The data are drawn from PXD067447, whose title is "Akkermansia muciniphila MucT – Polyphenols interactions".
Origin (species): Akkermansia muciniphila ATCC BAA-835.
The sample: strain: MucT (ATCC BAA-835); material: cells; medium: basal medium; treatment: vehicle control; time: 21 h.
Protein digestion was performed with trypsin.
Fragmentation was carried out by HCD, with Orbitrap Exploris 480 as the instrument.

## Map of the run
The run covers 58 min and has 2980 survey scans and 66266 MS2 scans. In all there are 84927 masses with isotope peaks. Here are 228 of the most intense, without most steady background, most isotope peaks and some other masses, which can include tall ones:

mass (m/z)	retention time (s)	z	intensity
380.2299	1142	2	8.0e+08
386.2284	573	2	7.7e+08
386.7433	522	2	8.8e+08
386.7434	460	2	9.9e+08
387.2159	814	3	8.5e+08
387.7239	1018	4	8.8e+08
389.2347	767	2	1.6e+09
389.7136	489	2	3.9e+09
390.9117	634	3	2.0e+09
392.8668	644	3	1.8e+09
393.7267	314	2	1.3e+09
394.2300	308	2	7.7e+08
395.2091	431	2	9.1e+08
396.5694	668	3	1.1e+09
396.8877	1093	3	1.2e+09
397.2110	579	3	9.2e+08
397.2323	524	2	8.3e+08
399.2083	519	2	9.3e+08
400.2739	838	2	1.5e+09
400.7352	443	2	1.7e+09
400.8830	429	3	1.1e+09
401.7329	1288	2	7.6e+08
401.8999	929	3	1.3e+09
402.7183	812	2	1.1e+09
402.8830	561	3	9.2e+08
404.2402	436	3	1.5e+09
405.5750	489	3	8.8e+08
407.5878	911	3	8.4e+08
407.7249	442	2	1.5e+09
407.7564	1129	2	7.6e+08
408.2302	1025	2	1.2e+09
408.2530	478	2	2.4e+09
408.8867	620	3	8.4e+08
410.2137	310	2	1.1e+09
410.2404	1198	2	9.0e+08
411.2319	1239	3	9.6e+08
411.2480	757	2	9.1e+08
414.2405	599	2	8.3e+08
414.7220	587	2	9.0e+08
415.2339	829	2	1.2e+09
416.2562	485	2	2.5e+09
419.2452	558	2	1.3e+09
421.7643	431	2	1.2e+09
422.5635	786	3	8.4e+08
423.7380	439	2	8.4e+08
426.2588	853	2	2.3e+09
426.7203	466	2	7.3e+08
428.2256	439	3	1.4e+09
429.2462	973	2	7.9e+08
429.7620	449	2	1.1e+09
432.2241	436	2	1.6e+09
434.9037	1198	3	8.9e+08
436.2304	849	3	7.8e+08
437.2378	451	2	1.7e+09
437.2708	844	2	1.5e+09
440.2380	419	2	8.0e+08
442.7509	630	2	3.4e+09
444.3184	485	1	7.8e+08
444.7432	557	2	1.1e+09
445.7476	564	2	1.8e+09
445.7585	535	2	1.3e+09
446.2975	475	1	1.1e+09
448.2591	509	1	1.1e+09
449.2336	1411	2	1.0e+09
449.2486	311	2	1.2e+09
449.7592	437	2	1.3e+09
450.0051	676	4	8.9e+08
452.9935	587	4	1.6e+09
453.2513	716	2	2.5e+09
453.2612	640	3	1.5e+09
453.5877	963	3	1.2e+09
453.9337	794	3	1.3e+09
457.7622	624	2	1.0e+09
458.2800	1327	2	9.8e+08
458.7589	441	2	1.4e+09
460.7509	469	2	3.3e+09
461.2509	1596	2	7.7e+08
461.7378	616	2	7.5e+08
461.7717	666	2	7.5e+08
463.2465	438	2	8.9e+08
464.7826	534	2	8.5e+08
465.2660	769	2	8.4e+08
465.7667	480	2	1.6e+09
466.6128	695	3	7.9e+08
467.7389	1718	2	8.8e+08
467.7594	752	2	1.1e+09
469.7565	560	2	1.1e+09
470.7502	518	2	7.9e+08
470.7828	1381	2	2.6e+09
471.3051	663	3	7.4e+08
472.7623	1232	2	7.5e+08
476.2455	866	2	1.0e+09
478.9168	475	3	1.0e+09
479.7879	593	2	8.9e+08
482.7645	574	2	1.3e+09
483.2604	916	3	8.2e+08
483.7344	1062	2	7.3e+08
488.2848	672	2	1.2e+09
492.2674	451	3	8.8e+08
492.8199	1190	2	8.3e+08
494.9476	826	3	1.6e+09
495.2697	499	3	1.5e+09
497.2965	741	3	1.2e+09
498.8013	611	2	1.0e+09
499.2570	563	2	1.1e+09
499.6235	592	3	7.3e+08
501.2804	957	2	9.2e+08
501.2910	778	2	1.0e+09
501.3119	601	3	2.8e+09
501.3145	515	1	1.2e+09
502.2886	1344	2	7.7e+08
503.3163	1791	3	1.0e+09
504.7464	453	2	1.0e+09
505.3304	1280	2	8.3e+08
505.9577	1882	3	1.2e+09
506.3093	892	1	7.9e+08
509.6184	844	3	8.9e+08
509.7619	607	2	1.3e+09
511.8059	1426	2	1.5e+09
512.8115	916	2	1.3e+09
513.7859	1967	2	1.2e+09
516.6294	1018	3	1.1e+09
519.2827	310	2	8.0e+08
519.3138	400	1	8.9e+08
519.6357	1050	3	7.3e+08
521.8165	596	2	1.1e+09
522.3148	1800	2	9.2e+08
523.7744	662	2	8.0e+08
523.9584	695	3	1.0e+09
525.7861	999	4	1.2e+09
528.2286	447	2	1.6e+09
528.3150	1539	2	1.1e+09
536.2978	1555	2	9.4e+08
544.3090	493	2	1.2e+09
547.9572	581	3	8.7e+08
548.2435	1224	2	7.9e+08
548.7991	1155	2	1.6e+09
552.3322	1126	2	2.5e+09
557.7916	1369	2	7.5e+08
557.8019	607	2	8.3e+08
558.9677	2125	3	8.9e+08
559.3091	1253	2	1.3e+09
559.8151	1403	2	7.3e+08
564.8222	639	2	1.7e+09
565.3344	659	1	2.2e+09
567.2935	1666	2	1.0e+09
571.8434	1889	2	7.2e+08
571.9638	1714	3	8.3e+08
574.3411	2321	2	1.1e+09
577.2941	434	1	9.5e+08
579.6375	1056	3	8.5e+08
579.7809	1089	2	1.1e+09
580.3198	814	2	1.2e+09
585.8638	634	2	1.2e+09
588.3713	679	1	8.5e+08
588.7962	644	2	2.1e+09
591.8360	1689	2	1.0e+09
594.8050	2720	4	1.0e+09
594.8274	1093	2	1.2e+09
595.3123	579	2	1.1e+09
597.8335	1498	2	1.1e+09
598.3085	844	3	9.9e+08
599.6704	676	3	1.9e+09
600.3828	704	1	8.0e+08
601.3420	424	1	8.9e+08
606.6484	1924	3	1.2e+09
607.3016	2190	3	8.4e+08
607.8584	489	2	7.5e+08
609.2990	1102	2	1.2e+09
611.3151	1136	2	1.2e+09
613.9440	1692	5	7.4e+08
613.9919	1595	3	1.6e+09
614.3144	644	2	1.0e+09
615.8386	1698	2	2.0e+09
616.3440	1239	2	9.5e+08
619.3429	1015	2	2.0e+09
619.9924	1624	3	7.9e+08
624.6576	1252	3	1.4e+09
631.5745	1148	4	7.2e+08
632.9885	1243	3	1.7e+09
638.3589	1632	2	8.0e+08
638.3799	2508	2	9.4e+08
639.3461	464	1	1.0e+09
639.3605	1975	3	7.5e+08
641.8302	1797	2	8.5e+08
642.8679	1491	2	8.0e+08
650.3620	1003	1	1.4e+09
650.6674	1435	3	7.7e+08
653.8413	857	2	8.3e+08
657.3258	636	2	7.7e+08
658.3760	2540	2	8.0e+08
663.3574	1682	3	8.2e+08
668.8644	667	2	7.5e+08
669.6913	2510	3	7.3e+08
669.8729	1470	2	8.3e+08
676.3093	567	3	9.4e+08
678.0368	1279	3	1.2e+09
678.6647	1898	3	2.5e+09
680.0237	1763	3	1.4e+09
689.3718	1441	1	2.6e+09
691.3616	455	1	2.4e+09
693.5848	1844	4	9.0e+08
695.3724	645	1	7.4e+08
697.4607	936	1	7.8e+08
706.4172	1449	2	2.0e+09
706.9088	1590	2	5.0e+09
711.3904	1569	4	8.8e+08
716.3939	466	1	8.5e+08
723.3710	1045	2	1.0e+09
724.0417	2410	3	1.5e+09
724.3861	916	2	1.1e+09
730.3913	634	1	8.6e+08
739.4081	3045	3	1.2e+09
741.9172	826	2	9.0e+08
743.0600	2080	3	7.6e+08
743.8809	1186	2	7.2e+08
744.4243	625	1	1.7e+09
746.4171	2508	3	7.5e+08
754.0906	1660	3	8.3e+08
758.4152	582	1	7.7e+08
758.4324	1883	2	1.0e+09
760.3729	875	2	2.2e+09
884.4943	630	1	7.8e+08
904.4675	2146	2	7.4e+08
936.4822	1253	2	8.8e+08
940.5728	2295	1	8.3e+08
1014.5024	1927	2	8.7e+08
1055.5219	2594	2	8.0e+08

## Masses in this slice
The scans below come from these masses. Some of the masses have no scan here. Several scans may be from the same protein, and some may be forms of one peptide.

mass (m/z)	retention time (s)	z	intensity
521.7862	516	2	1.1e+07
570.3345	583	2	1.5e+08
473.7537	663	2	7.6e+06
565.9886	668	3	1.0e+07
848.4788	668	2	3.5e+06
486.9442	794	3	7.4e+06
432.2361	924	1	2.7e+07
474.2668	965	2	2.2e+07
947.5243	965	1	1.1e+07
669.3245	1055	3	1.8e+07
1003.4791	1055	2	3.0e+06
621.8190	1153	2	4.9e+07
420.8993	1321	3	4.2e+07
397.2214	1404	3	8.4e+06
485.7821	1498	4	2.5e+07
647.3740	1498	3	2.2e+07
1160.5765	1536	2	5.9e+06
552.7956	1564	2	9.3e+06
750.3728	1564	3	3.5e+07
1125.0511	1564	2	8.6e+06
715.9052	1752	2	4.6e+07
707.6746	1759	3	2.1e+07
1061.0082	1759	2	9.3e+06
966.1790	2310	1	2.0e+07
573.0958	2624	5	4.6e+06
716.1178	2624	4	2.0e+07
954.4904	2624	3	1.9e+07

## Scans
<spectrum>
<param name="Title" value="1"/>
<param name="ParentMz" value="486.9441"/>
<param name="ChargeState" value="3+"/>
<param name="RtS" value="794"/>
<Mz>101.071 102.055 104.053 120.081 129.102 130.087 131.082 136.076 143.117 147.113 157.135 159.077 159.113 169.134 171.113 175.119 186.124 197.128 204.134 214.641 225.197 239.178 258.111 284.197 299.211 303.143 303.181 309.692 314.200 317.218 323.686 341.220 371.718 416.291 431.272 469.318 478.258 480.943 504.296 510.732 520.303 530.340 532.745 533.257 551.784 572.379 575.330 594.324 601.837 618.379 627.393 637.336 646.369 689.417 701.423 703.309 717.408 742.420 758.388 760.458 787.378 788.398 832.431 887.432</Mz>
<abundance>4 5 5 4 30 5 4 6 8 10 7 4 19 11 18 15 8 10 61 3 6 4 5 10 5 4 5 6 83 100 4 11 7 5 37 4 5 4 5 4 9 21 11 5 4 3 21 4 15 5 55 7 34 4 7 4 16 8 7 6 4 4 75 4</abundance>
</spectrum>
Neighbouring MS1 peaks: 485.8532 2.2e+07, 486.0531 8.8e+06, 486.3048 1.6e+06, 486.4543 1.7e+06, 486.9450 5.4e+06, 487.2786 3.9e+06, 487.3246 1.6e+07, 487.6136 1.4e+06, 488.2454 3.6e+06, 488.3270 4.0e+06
Identified fragments:
101.071	immonium Q
136.076	immonium Y
169.134	internal PV-28
175.119	y1
197.128	internal PV
303.143	b2-17
303.181	y2
314.200	y5^2+
323.686	b6^2+
371.718	y6^2+
431.272	y3
480.943	precursor-18^3+
504.296	b4
530.340	y4
575.330	b5
627.393	y5
646.369	b6
717.408	b7
742.420	y6
832.431	b8
Interpretation: YRIAAAADPVKQR, 99%
From: Oxidoreductase domain protein (Amuc_2166, B2UPU5)

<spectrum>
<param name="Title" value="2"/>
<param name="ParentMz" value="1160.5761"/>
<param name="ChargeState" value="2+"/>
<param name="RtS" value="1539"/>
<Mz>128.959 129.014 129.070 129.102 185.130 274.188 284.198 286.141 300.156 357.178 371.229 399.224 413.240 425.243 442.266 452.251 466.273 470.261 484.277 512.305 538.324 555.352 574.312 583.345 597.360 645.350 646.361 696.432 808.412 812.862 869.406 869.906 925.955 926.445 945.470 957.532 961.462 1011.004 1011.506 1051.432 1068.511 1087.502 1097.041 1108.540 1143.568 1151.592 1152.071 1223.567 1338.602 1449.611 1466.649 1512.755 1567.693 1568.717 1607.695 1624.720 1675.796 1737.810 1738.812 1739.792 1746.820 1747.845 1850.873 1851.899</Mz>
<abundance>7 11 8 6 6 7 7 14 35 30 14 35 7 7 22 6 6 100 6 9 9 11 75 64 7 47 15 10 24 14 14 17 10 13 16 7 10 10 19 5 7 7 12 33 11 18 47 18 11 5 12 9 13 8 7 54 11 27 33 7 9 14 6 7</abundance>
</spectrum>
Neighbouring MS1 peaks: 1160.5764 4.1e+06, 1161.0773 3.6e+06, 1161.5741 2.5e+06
Identified fragments:
129.102	y1-18
185.130	b2
284.198	internal VAI
286.141	internal ADV
300.156	b3
357.178	internal ADVA
371.229	a4
399.224	b4
442.266	a5
452.251	b5-18
470.261	b5
555.352	a6
574.312	y4
583.345	b6
645.350	y5
696.432	b7
808.412	y6
812.862	y13^2+
869.406	y14^2+
869.906	y14^2+ iso1
925.955	y15^2+
945.470	y7
961.462	y16^2+
1011.004	y17^2+
1011.506	y17^2+ iso1
1068.511	y18^2+
1087.502	b19^2+
1108.540	y8
1152.071	precursor-17^2+
1223.567	y9
1338.602	y10
1449.611	y11-17
1466.649	y11
1512.755	b14
1567.693	y12
1607.695	y13-17
1624.720	y13
1675.796	b15
1737.810	y14
1738.812	y14 iso1
1746.820	b16
1850.873	y15
Interpretation: LADVAIIGTQDDYHYAPC[Propionamide]RK, 70%
From: Oxidoreductase domain protein (Amuc_2166, B2UPU5), if the peptide is right

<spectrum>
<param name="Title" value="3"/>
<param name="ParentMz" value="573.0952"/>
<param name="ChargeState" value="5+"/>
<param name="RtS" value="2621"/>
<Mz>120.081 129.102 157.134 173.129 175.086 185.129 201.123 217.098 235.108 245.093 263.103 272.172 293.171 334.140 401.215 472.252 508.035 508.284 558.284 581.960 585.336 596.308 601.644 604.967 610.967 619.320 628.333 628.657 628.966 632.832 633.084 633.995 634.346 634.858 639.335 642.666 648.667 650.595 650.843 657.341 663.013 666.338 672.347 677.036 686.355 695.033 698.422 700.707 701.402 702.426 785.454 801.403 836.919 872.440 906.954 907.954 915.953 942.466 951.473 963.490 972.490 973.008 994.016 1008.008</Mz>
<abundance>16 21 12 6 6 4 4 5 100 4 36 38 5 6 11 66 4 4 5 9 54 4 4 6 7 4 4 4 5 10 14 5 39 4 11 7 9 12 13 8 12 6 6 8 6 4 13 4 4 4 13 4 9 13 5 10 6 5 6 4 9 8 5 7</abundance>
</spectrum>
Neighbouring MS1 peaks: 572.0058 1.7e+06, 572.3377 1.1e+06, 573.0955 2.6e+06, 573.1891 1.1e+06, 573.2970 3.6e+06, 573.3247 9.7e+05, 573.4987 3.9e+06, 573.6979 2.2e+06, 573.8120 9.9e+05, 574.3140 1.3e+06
Identified fragments:
120.081	immonium F
157.134	internal LA-28
173.129	internal SL-28
185.129	internal LA
201.123	internal SL
235.108	a2
245.093	b2-18
263.103	b2
272.172	y2
293.171	y5^2+
334.140	b3
401.215	y3
472.252	y4
585.336	y5
650.843	y12-17^2+
698.422	y6
785.454	y7
Interpretation: DFAPEEERDSVRLFKDAASLLAEPR, 90%
From: Oxidoreductase domain protein (Amuc_2166, B2UPU5)

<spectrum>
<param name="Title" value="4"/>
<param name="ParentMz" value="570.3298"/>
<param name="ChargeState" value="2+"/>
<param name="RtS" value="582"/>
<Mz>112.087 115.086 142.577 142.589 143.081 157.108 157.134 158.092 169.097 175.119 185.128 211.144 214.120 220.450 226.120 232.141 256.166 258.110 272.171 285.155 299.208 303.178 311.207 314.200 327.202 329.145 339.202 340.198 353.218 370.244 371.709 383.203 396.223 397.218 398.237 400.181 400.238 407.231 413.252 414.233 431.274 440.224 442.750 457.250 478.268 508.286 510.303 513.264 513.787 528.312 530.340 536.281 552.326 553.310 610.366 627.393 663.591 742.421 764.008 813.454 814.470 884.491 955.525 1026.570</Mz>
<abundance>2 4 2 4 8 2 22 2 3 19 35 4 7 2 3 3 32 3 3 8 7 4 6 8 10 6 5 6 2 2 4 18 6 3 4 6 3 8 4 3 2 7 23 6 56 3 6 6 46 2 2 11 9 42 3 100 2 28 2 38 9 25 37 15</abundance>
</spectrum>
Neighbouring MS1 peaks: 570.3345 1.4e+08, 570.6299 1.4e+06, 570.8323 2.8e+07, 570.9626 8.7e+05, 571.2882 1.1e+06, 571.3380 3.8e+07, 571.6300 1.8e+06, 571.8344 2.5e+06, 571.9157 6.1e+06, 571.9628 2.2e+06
Against scan 1, this peptide measures about 319.17 Da lighter. Recurring here: that scan's y1, y2, y3, y4, y5, y5^2+, y6 and y6^2+. Moved by the same mass: that scan's b4 to 185.128 (b2 here), b5 to 256.166 (b3 here), b6 to 327.202 (b4 here), b7 to 398.237 (b5 here), b8 to 513.264 (b6 here).
Identified fragments:
112.087	immonium R-17
115.086	internal AA-28
143.081	internal AA
157.108	y1-18
157.134	a2
158.092	y1-17
175.119	y1
185.128	b2
214.120	internal AAA
256.166	b3
258.110	internal AAD
285.155	internal AAAA
299.208	a4
303.178	y2
314.200	y5^2+
327.202	b4
329.145	internal AAAD
370.244	a5
371.709	y6^2+
398.237	b5
407.231	y7^2+
431.274	y3
442.750	y8^2+
478.268	y9^2+
513.264	b6
513.787	y10^2+
530.340	y4
610.366	y5-17
627.393	y5
742.421	y6
813.454	y7
884.491	y8
955.525	y9
1026.570	y10
Interpretation: IAAAADPVKQR, 99%
From: Oxidoreductase domain protein (Amuc_2166, B2UPU5)

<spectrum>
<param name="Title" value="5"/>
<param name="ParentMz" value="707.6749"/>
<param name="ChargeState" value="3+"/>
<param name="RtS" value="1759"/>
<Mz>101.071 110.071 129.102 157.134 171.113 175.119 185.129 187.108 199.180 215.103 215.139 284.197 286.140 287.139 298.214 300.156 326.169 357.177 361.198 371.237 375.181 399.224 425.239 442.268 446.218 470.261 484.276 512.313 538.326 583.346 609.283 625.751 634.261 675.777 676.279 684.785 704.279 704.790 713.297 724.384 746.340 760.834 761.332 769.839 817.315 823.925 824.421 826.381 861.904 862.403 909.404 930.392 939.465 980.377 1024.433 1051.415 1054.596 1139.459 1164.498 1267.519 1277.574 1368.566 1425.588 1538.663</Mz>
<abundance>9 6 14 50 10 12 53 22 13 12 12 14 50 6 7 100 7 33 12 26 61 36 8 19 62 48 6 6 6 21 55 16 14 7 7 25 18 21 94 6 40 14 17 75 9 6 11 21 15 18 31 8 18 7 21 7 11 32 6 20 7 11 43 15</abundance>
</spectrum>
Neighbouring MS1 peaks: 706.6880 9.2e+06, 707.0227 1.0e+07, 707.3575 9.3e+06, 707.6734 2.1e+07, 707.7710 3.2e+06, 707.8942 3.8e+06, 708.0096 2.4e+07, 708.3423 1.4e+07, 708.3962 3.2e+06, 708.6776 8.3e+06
Identified fragments:
101.071	immonium Q
110.071	immonium H
157.134	a2
171.113	internal VA
175.119	y1
185.129	b2
187.108	internal DV-28
215.103	internal DV
284.197	internal VAI
286.140	internal ADV
298.214	internal AII
300.156	b3
357.177	internal ADVA
375.181	y3
399.224	b4
442.268	a5
446.218	y4
470.261	b5
583.346	b6
609.283	y5
625.751	y10-17^2+
634.261	y10^2+
675.777	y11-18^2+
676.279	y11-17^2+
684.785	y11^2+
704.790	y12-17^2+
713.297	y12^2+
746.340	y6
760.834	y13-18^2+
761.332	y13-17^2+
769.839	y13^2+
826.381	y14^2+
861.904	y15^2+
862.403	y15^2+ iso1
909.404	y7
1024.433	y8
1139.459	y9
1267.519	y10
1368.566	y11
1425.588	y12
1538.663	y13
Interpretation: LADVAIIGTQDDYHYAPCR, 99%
From: Oxidoreductase domain protein (Amuc_2166, B2UPU5)

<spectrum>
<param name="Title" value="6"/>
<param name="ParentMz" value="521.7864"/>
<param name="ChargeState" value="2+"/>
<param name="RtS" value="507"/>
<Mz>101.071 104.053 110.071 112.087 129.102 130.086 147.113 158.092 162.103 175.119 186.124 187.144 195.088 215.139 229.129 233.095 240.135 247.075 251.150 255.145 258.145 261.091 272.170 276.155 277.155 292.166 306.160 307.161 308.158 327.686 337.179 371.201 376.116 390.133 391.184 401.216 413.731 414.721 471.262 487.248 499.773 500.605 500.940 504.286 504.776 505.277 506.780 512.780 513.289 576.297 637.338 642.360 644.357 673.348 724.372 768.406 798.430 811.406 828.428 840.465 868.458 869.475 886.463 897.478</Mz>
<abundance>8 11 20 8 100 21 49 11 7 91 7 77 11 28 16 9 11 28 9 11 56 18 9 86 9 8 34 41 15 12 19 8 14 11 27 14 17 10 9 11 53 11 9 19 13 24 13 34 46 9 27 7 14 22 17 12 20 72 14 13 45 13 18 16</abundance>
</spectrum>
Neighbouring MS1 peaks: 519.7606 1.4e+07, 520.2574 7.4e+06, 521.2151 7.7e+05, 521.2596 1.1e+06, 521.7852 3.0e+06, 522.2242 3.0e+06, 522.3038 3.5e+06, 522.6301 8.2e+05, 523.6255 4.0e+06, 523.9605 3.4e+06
Identified fragments:
112.087	immonium R-17
158.092	y1-17
175.119	y1
187.144	a2
215.139	b2
327.686	y5^2+
371.201	y6^2+
401.216	y3
414.721	y7^2+
471.262	y8^2+
512.780	precursor-18^2+
637.338	y5-17
642.360	b6
724.372	y6-17
811.406	y7-17
828.428	y7
868.458	b8
Interpretation: TLSSPRPER, 99%
From: Oxidoreductase domain protein (Amuc_2166, B2UPU5)

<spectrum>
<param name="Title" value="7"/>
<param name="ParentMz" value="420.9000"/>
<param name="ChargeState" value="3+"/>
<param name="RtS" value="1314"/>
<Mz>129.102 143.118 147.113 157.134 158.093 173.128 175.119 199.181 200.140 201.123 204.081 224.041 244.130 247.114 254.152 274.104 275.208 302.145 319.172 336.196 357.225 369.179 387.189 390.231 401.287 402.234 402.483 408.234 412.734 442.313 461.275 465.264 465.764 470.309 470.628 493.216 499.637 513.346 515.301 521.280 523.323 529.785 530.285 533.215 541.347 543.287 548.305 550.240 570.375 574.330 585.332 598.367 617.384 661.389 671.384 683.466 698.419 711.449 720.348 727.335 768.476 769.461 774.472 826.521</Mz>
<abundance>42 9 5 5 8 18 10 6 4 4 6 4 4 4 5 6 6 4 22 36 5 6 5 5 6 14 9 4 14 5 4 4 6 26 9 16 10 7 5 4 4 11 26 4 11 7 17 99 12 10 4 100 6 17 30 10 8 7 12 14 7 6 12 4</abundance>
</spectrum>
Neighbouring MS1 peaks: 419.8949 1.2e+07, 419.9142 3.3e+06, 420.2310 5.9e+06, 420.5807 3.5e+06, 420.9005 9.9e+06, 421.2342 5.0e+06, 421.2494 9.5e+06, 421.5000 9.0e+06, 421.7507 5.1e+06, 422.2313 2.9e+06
Identified fragments:
158.093	y1-17
173.128	internal LS-28
175.119	y1
201.123	internal LS
247.114	y4^2+
302.145	y3-17
319.172	y3
357.225	b3
387.189	y8-18^2+
442.313	a4
470.309	b4
493.216	y4
533.215	y5-17
541.347	b5
550.240	y5
570.375	a6
598.367	b6
711.449	b7
720.348	y7
768.476	b8
Interpretation: RLSLAGIGC[Propionamide]GSR, 90%
From: Oxidoreductase domain protein (Amuc_2166, B2UPU5)

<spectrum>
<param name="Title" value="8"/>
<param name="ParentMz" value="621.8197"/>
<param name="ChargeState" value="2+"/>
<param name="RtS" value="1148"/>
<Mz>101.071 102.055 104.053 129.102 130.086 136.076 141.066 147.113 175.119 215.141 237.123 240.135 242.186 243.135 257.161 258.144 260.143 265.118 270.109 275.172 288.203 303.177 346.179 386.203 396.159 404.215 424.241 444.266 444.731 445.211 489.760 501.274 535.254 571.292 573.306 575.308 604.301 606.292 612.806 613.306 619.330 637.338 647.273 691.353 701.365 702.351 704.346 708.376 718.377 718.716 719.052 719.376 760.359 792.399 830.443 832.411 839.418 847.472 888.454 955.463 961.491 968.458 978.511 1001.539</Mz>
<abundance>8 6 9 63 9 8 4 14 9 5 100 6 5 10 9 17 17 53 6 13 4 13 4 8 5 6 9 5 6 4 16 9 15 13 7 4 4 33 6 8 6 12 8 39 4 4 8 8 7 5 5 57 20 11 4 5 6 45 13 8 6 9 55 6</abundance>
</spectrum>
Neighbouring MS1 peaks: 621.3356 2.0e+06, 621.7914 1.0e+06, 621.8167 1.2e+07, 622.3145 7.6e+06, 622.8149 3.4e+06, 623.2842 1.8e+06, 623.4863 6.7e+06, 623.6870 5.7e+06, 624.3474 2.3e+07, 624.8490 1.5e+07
Identified fragments:
101.071	immonium Q
102.055	immonium E
104.053	immonium M
129.102	y1-18
130.086	y1-17
136.076	immonium Y
147.113	y1
237.123	a2
242.186	internal KL
257.161	y2-18
258.144	y2-17
260.143	internal MK
265.118	b2
275.172	y2
346.179	b6-17^2+
386.203	y3-18
396.159	b3
404.215	y3
424.241	y7^2+
444.266	internal MKLA
445.211	internal LAME
489.760	y8^2+
535.254	y4
571.292	y9^2+
606.292	y5
612.806	precursor-18^2+
613.306	precursor-17^2+
619.330	b5-18
637.338	b5
691.353	b6-17
701.365	y6-18
702.351	y6-17
708.376	b6
719.376	y6
830.443	y7-17
839.418	b7
847.472	y7
961.491	y8-17
968.458	b8
978.511	y8
Interpretation: TYMKLAMEQK, 90%
From: Oxidoreductase domain protein (Amuc_2166, B2UPU5)

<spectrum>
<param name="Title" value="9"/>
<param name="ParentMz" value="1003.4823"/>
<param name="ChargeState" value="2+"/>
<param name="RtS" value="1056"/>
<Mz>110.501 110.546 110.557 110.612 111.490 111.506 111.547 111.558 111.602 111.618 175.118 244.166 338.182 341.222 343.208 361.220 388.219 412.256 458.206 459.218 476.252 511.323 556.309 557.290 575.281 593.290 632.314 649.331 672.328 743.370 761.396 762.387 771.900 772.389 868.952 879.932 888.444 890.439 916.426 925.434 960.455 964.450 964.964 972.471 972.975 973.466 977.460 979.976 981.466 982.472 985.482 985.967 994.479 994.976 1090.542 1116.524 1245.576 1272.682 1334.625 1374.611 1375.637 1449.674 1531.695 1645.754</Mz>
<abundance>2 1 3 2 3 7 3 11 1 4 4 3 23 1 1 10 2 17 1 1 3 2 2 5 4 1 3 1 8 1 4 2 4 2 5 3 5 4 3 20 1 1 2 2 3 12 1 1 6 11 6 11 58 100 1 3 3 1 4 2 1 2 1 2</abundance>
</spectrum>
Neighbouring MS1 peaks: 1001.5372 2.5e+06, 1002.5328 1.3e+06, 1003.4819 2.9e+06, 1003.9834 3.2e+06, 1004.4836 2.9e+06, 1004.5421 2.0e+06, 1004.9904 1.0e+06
Identified fragments:
175.118	y1
343.208	y3-18
361.220	y3
459.218	y4-17
476.252	y4
672.328	b6
743.370	y6-18
761.396	y6
879.932	y15-17^2+
888.444	y15^2+
890.439	b8
916.426	b16^2+
994.479	precursor-18^2+
994.976	precursor-17^2+
1116.524	b10
1245.576	b11
1334.625	y11
1374.611	b12
1449.674	y12
1645.754	b14
Interpretation: TEAVRDFAPEEERDSVR, 98%
From: Oxidoreductase domain protein (Amuc_2166, B2UPU5)

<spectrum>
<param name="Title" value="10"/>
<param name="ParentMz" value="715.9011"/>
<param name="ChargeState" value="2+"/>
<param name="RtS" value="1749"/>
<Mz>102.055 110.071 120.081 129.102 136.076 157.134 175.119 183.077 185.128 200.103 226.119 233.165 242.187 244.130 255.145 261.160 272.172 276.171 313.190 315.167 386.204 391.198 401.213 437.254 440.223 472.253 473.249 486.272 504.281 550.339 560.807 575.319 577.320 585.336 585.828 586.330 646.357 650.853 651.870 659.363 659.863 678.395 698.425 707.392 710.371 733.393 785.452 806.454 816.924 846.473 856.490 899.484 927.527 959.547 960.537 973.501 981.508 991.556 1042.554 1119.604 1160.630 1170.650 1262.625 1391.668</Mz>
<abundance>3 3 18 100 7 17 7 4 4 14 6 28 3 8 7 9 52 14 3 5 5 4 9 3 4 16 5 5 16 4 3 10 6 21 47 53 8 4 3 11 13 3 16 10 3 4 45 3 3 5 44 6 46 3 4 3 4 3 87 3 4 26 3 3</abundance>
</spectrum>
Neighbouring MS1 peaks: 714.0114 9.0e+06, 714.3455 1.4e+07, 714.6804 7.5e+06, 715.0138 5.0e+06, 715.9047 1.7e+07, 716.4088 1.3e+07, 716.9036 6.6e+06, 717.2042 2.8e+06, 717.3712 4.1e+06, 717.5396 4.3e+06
Compared with scan 3, this peptide measures about 1430.65 Da lighter. Shared peaks include scan 3's y2, y3, y4, y5, y6 and y7.
Identified fragments:
102.055	immonium E
120.081	immonium F
157.134	internal LA-28
175.119	y1
185.128	internal LA
233.165	a2
244.130	internal KD
255.145	y2-17
261.160	b2
272.172	y2
276.171	internal FK
315.167	b6-17^2+
386.204	internal KDAA
391.198	internal FKD
401.213	y3
472.253	y4
486.272	b4-18
504.281	b4
575.319	b5
577.320	y11-17^2+
585.336	y5
585.828	y11^2+
586.330	y11^2+ iso1
646.357	b6
650.853	y12-17^2+
659.363	y12^2+
659.863	y12^2+ iso1
698.425	y6
707.392	precursor-17^2+
733.393	b7
785.452	y7
846.473	b8
856.490	y8
927.527	y9
1042.554	y10
1170.650	y11
Interpretation: LFKDAASLLAEPR, 90%
From: Oxidoreductase domain protein (Amuc_2166, B2UPU5)

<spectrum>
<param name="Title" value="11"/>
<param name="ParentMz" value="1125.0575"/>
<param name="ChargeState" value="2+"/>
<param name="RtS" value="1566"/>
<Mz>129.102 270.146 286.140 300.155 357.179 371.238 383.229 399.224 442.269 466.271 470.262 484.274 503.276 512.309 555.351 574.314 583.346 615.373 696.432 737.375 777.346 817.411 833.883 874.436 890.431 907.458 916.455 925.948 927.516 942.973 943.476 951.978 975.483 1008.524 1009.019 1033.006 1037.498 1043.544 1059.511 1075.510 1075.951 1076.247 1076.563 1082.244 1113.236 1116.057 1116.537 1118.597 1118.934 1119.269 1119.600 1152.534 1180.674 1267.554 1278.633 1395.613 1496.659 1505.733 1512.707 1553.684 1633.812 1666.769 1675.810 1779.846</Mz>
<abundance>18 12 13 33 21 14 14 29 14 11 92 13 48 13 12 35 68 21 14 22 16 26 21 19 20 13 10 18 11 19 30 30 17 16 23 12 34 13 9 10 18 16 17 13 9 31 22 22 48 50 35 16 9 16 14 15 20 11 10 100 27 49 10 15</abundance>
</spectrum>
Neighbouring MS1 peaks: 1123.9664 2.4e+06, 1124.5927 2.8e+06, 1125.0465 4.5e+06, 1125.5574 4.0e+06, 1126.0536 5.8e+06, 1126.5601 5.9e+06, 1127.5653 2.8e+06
Compared with scan 5, the neutral mass is about 128.10 Da heavier. The peaks in common include scan 5's b3, b4, b5 and b6. Moved by the same mass: scan 5's y3 to 503.276 (y4 here), y4 to 574.314 (y5 here), y5 to 737.375 (y6 here), y6 to 874.436 (y7 here), y7 to 1037.498 (y8 here).
Identified fragments:
129.102	y1-18
286.140	internal ADV
300.155	b3
357.179	internal ADVA
399.224	b4
442.269	a5
470.262	b5
503.276	y4
555.351	a6
574.314	y5
583.346	b6
696.432	b7
737.375	y6
777.346	y13^2+
833.883	y14^2+
874.436	y7
890.431	y15^2+
925.948	y16^2+
975.483	y17^2+
1033.006	y18^2+
1037.498	y8
1059.511	y19-18^2+
1116.057	precursor-18^2+
1116.537	precursor-17^2+
1152.534	y9
1267.554	y10
1395.613	y11
1496.659	y12
1553.684	y13
1666.769	y14
1675.810	b15
1779.846	y15
Interpretation: LADVAIIGTQDDYHYAPCRK, 99%
From: Oxidoreductase domain protein (Amuc_2166, B2UPU5)

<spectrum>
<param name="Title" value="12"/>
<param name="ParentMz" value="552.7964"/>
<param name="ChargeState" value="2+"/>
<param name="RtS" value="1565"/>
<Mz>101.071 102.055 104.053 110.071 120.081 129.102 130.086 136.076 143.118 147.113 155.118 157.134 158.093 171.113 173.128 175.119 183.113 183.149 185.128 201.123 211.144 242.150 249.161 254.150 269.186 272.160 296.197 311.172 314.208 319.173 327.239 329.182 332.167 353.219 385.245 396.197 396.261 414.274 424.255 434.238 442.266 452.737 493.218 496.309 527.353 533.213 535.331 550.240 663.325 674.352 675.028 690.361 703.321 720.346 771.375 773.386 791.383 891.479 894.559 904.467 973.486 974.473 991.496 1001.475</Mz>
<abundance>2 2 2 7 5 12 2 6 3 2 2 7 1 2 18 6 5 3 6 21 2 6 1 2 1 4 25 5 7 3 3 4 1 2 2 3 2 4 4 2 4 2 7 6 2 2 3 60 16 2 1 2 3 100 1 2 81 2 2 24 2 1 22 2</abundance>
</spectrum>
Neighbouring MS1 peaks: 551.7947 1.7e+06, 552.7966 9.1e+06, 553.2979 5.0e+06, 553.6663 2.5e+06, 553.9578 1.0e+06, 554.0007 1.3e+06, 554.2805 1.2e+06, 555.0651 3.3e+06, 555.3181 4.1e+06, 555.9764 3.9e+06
Relative to scan 7, this peptide measures about 156.10 Da lighter. Recurring here: scan 7's y1, y3, y4, y5 and y7. Shifted by that mass: that scan's b3 to 201.123 (b2 here), b4 to 314.208 (b3 here), b5 to 385.245 (b4 here), b6 to 442.266 (b5 here).
Identified fragments:
143.118	internal GI-28
157.134	internal LA-28
158.093	y1-17
171.113	internal GI
173.128	a2
175.119	y1
183.113	b2-18
185.128	internal LA
201.123	b2
242.150	internal LAG
254.150	internal SLA-18
272.160	internal SLA
296.197	b3-18
314.208	b3
319.173	y3
329.182	internal SLAG
332.167	y6^2+
385.245	b4
396.197	y8^2+
414.274	a5
424.255	b5-18
442.266	b5
452.737	y9^2+
493.218	y4
533.213	y5-17
550.240	y5
663.325	y6
703.321	y7-17
720.346	y7
791.383	y8
904.467	y9
973.486	y10-18
974.473	y10-17
991.496	y10
Interpretation: LSLAGIGC[Propionamide]GSR, 90%
From: Oxidoreductase domain protein (Amuc_2166, B2UPU5)

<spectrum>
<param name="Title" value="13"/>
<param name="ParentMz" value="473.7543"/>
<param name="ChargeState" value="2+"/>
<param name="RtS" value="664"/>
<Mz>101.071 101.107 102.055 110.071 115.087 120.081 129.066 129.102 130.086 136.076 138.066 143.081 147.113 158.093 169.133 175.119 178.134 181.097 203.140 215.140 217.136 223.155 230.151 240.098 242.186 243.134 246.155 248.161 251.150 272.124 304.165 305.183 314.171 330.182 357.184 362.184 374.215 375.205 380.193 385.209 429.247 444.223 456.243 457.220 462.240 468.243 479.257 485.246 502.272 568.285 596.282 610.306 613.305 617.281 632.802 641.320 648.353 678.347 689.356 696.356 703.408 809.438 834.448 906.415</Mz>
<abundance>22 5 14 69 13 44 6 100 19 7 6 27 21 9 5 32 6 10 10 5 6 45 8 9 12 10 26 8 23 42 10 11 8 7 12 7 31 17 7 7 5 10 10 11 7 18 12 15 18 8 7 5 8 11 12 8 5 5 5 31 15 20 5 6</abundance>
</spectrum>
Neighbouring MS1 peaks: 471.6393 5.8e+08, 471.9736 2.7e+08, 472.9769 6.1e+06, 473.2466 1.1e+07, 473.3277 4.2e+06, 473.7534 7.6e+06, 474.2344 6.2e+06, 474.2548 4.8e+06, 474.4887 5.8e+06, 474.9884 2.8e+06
Identified fragments:
101.107	immonium K
102.055	immonium E
110.071	immonium H
129.102	y1-18
130.086	y1-17
136.076	immonium Y
147.113	y1
223.155	a2
230.151	y2-18
248.161	y2
251.150	b2
305.183	y3
362.184	b3-18
380.193	b3
468.243	y4
479.257	b4
678.347	y6-18
696.356	y6
809.438	y7
Interpretation: HIEVYGTK, 99%
From: Oxidoreductase domain protein (Amuc_2166, B2UPU5)

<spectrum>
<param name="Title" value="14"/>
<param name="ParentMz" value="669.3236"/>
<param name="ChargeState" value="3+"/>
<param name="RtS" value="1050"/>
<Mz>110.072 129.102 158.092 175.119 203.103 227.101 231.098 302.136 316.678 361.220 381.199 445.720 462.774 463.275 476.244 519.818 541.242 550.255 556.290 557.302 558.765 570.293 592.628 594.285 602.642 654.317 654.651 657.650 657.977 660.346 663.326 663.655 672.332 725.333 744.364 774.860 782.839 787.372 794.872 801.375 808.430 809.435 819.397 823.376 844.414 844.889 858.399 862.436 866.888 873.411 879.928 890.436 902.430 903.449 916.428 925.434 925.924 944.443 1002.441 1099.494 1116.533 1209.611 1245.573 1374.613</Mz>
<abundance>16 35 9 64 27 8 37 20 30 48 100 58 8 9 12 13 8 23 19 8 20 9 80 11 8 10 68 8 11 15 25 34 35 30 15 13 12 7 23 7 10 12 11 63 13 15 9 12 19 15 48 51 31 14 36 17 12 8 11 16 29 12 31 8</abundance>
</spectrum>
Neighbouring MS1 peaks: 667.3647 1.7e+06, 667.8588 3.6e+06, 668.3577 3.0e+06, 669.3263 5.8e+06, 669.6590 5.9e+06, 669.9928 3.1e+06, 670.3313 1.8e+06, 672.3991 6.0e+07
Same neutral mass as scan 9, in a different charge state and at about the same time. The peaks in common include scan 9's b8, b10, b11, b12, b16^2+, y1, y3 and y4.
Identified fragments:
158.092	y1-17
175.119	y1
203.103	a2
227.101	internal PE
231.098	b2
302.136	b3
316.678	y5^2+
361.220	y3
381.199	y6^2+
445.720	b8^2+
476.244	y4
550.255	b10-17^2+
557.302	b5
558.765	b10^2+
592.628	y15^3+
594.285	y10^2+
654.317	b6-18
663.326	precursor-18^3+
663.655	precursor-17^3+
672.332	b6
725.333	y12^2+
744.364	y6-17
794.872	y13-17^2+
819.397	b7
823.376	b14^2+
844.414	y14-17^2+
862.436	a8
866.888	b15^2+
873.411	b8-17
879.928	y15-17^2+
890.436	b8
916.428	b16^2+
944.443	y16-17^2+
1002.441	y8-17
1099.494	b10-17
1116.533	b10
1245.573	b11
1374.613	b12
Interpretation: TEAVRDFAPEEERDSVR, 99%
From: Oxidoreductase domain protein (Amuc_2166, B2UPU5)

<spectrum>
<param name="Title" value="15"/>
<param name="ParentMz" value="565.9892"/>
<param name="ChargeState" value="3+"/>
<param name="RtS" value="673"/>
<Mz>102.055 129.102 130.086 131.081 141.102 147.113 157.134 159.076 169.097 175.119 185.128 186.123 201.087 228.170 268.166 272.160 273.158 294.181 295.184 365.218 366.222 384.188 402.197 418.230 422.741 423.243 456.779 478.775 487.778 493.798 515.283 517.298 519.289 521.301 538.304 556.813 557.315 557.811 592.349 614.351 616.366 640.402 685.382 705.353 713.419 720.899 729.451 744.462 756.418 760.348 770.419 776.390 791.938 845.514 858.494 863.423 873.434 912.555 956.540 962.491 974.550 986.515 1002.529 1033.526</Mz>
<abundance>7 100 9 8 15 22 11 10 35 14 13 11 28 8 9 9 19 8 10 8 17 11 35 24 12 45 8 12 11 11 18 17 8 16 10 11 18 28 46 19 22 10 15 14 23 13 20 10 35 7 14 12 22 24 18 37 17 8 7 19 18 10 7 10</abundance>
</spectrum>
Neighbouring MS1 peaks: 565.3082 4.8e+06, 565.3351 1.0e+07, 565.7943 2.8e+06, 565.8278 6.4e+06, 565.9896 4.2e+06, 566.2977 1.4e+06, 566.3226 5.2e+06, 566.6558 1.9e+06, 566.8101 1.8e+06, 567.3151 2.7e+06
Compared with scan 4, this peptide measures about 556.30 Da heavier. Recurring here: scan 4's b2 and y1. Shifted by that mass, divided by the ion's charge: that scan's y5^2+ to 592.349 (y10^2+ here), y7^2+ to 685.382 (y12^2+ here), y8^2+ to 720.899 (y13^2+ here), y9^2+ to 756.418 (y14^2+ here), y10^2+ to 791.938 (y15^2+ here).
Identified fragments:
102.055	immonium E
157.134	a2
175.119	y1
185.128	b2
228.170	a3
592.349	y10^2+
685.382	y12^2+
720.899	y13^2+
756.418	y14^2+
791.938	y15^2+
Interpretation: IAAAADPVKQRTEAVR, 90%
From: Oxidoreductase domain protein (Amuc_2166, B2UPU5)
Apparently also in the isolation window: SGKEIVVKAEA, charge 2, m/z 565.82; its peaks: b3 273.158, b4 402.197, y4 418.230, b5 515.283, y5 517.298, b6 614.351, y6 616.366, b7 713.419, y7 729.451, y8 858.494, b9 912.555

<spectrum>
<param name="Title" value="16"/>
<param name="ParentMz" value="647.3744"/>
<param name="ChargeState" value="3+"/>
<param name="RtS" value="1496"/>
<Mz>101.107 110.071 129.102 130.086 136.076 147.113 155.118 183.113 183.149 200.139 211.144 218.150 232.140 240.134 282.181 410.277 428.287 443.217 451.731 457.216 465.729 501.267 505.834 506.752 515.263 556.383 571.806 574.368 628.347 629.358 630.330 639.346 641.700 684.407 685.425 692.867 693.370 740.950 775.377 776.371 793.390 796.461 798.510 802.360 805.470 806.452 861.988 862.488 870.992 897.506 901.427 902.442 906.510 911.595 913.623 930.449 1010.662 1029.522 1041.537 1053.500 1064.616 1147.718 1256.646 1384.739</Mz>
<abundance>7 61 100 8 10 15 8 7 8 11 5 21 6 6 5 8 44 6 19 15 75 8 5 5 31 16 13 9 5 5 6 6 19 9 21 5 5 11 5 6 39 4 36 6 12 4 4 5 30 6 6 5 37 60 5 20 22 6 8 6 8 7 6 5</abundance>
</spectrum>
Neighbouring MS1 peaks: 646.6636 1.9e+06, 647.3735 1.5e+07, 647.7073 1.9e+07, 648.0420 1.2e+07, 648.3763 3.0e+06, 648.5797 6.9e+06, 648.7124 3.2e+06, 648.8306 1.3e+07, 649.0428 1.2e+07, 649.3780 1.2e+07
Identified fragments:
101.107	a1
110.071	immonium H
129.102	y1-18
130.086	y1-17
136.076	immonium Y
147.113	y1
183.113	b2-17
183.149	internal PI-28
200.139	b2
211.144	internal PI
218.150	y2
282.181	internal PIA
410.277	y4-18
428.287	y4
457.216	b8-17^2+
465.729	b8^2+
505.834	y9^2+
506.752	b9-17^2+
515.263	b9^2+
556.383	y5
571.806	b10^2+
574.368	y10^2+
628.347	b11^2+
630.330	b6
641.700	precursor-17^3+
684.407	y12^2+
685.425	y6
692.867	b12^2+
693.370	b12^2+ iso1
740.950	y13^2+
775.377	b7-18
776.371	b7-17
793.390	b7
796.461	y14-18^2+
798.510	y7
805.470	y14^2+
861.988	b15^2+
862.488	b15^2+ iso1
870.992	y15^2+
897.506	b16^2+
906.510	y16^2+
911.595	y8
930.449	b8
1010.662	y9
1029.522	b9
1147.718	y10
1384.739	b12
Interpretation: KAMELGYHVLLEKPIAK, 99%
From: Oxidoreductase domain protein (Amuc_2166, B2UPU5)

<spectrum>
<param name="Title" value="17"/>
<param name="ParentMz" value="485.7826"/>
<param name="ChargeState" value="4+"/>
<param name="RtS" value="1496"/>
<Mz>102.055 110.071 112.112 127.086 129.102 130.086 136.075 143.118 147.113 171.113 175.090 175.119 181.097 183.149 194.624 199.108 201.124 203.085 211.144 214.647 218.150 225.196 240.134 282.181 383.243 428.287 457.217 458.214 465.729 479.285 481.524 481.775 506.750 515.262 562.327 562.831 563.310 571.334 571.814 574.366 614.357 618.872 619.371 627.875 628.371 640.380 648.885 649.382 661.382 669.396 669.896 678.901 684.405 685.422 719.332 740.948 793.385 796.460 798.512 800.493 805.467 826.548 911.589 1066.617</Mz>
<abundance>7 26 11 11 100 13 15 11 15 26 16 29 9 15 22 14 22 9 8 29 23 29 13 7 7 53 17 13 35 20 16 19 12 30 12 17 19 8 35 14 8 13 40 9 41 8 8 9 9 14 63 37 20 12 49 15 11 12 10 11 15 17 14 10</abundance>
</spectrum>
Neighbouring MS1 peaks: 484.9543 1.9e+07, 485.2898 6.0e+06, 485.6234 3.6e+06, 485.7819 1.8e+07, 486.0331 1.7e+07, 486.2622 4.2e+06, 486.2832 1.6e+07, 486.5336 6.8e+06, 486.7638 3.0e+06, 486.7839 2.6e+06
Same neutral mass as scan 16, in a different charge state and at about the same time. Shared peaks include that scan's y4, y6, y7, y8, y10^2+, y12^2+, y13^2+ and y14^2+.
Identified fragments:
102.055	immonium E
110.071	immonium H
129.102	y1-18
130.086	y1-17
136.075	immonium Y
147.113	y1
201.124	y2-17
214.647	y4^2+
218.150	y2
282.181	internal PIA
383.243	y10^3+
428.287	y4
457.217	b8-17^2+
465.729	b8^2+
481.524	precursor-17^4+
481.775	precursor-17^4+ iso1
506.750	b9-17^2+
515.262	b9^2+
571.814	b10^2+
574.366	y10^2+
684.405	y12^2+
685.422	y6
740.948	y13^2+
793.385	b7
796.460	y14-18^2+
798.512	y7
805.467	y14^2+
911.589	y8
Interpretation: KAMELGYHVLLEKPIAK, 99%
From: Oxidoreductase domain protein (Amuc_2166, B2UPU5)

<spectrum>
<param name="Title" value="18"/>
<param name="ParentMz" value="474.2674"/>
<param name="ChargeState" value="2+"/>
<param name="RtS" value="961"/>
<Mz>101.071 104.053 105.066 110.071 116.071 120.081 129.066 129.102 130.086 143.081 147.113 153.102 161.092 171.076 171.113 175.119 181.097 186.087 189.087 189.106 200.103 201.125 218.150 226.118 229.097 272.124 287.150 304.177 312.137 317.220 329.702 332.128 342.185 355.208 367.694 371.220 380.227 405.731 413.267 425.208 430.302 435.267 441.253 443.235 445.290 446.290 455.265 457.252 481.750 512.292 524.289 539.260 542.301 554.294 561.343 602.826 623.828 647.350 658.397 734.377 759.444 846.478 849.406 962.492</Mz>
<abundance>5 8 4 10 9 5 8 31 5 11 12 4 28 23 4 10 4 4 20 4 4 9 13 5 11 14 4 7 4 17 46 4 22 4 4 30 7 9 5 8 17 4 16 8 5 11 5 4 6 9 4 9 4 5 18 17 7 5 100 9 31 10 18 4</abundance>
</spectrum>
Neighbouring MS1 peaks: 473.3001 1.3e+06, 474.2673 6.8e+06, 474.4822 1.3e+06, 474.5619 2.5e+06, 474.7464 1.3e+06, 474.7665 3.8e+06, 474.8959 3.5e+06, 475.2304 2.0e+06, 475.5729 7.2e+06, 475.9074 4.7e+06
Identified fragments:
104.053	immonium M
129.102	y1-18
130.086	y1-17
147.113	y1
161.092	a2
171.076	b2-18
171.113	internal VA
189.087	b2
201.125	y2-17
218.150	y2
272.124	b3-18
317.220	y3
329.702	y6^2+
342.185	internal PMI
371.220	y7-18^2+
380.227	y7^2+
430.302	y4
441.253	internal PMIV
443.235	internal TPMI
512.292	internal PMIVA
561.343	y5
658.397	y6
759.444	y7
846.478	y8
Interpretation: TSTPMIVAK, 99%
From: Oxidoreductase domain protein (Amuc_2166, B2UPU5)
Apparently also in the isolation window: AGCLDIDSSDKAAR, charge 3, m/z 474.56; its peaks: b2 129.066, y1 175.119, y4 445.290, y6 647.350, y7 734.377, y8 849.406, y9 962.492

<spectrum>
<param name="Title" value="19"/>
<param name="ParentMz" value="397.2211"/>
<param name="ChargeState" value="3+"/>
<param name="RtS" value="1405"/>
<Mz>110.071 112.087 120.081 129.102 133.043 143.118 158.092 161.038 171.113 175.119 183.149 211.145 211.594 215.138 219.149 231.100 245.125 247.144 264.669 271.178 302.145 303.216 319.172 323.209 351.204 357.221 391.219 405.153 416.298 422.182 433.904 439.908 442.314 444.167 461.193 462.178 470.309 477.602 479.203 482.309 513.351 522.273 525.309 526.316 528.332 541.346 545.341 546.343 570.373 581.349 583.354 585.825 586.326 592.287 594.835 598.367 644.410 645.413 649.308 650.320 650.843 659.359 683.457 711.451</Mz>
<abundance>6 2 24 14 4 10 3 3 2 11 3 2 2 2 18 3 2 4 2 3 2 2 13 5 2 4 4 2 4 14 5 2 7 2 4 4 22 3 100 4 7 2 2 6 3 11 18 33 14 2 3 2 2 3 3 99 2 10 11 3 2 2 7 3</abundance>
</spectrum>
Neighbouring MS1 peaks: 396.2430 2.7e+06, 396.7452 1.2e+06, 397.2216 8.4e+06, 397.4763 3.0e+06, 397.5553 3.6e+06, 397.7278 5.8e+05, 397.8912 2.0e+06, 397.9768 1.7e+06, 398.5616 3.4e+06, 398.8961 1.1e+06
Against scan 7, this peptide measures about 71.04 Da lighter. Recurring here: that scan's b3, b4, b5, b6, b7, y1 and y3. Shifted by that mass, divided by the ion's charge: scan 7's y4 to 422.182, y4^2+ to 211.594, y5 to 479.203, y7 to 649.308.
Identified fragments:
112.087	immonium R-17
133.043	internal GC-28
143.118	internal GI-28
158.092	y1-17
161.038	internal GC
171.113	internal GI
175.119	y1
211.594	y4^2+
231.100	y5-18^2+
245.125	y2-17
271.178	b5^2+
302.145	y3-17
319.172	y3
357.221	b3
391.219	precursor-18^3+
405.153	y4-17
422.182	y4
442.314	a4
461.193	y5-18
462.178	y5-17
470.309	b4
479.203	y5
513.351	a5
541.346	b5
570.373	a6
592.287	y6
598.367	b6
649.308	y7
683.457	a7
711.451	b7
Interpretation: RLSLAGIGCGSR, 99%
From: Oxidoreductase domain protein (Amuc_2166, B2UPU5)

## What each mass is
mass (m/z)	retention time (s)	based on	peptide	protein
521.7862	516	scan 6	TLSSPRPER	Oxidoreductase domain protein (B2UPU5)
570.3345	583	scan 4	IAAAADPVKQR	Oxidoreductase domain protein (B2UPU5)
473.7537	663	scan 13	HIEVYGTK	Oxidoreductase domain protein (B2UPU5)
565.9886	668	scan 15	IAAAADPVKQRTEAVR	Oxidoreductase domain protein (B2UPU5)
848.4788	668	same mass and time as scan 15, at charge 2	IAAAADPVKQRTEAVR	Oxidoreductase domain protein (B2UPU5)
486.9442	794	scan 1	YRIAAAADPVKQR	Oxidoreductase domain protein (B2UPU5)
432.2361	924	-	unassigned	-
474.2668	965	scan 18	TSTPMIVAK	Oxidoreductase domain protein (B2UPU5)
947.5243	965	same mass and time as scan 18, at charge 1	TSTPMIVAK	Oxidoreductase domain protein (B2UPU5)
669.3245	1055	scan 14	TEAVRDFAPEEERDSVR	Oxidoreductase domain protein (B2UPU5)
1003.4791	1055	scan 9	TEAVRDFAPEEERDSVR	Oxidoreductase domain protein (B2UPU5)
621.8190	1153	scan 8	TYMKLAMEQK	Oxidoreductase domain protein (B2UPU5)
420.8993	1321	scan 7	RLSLAGIGC[Propionamide]GSR	Oxidoreductase domain protein (B2UPU5)
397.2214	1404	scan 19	RLSLAGIGCGSR	Oxidoreductase domain protein (B2UPU5)
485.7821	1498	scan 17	KAMELGYHVLLEKPIAK	Oxidoreductase domain protein (B2UPU5)
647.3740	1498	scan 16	KAMELGYHVLLEKPIAK	Oxidoreductase domain protein (B2UPU5)
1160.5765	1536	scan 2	LADVAIIGTQDDYHYAPC[Propionamide]RK (uncertain)	Oxidoreductase domain protein (B2UPU5), if the peptide is right
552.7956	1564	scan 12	LSLAGIGC[Propionamide]GSR	Oxidoreductase domain protein (B2UPU5)
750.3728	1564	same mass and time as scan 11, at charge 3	LADVAIIGTQDDYHYAPCRK	Oxidoreductase domain protein (B2UPU5)
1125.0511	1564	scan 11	LADVAIIGTQDDYHYAPCRK	Oxidoreductase domain protein (B2UPU5)
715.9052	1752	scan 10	LFKDAASLLAEPR	Oxidoreductase domain protein (B2UPU5)
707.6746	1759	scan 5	LADVAIIGTQDDYHYAPCR	Oxidoreductase domain protein (B2UPU5)
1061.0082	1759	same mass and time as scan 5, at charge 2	LADVAIIGTQDDYHYAPCR	Oxidoreductase domain protein (B2UPU5)
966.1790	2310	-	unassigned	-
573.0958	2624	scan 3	DFAPEEERDSVRLFKDAASLLAEPR	Oxidoreductase domain protein (B2UPU5)
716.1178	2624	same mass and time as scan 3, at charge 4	DFAPEEERDSVRLFKDAASLLAEPR	Oxidoreductase domain protein (B2UPU5)
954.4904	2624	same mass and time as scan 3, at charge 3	DFAPEEERDSVRLFKDAASLLAEPR	Oxidoreductase domain protein (B2UPU5)

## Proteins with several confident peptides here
- Scans 1, 3, 4, 5, 6, 7, 8, 9, 10, 11, 12, 13, 14, 15, 16, 17, 18 and 19: 15 peptides of Oxidoreductase domain protein (Amuc_2166, B2UPU5). These scans cover residues 6-17, 20-29, 32-110, 184-192, 225-233 and 324-331 of its 440 residues. Scan 2 may belong here too.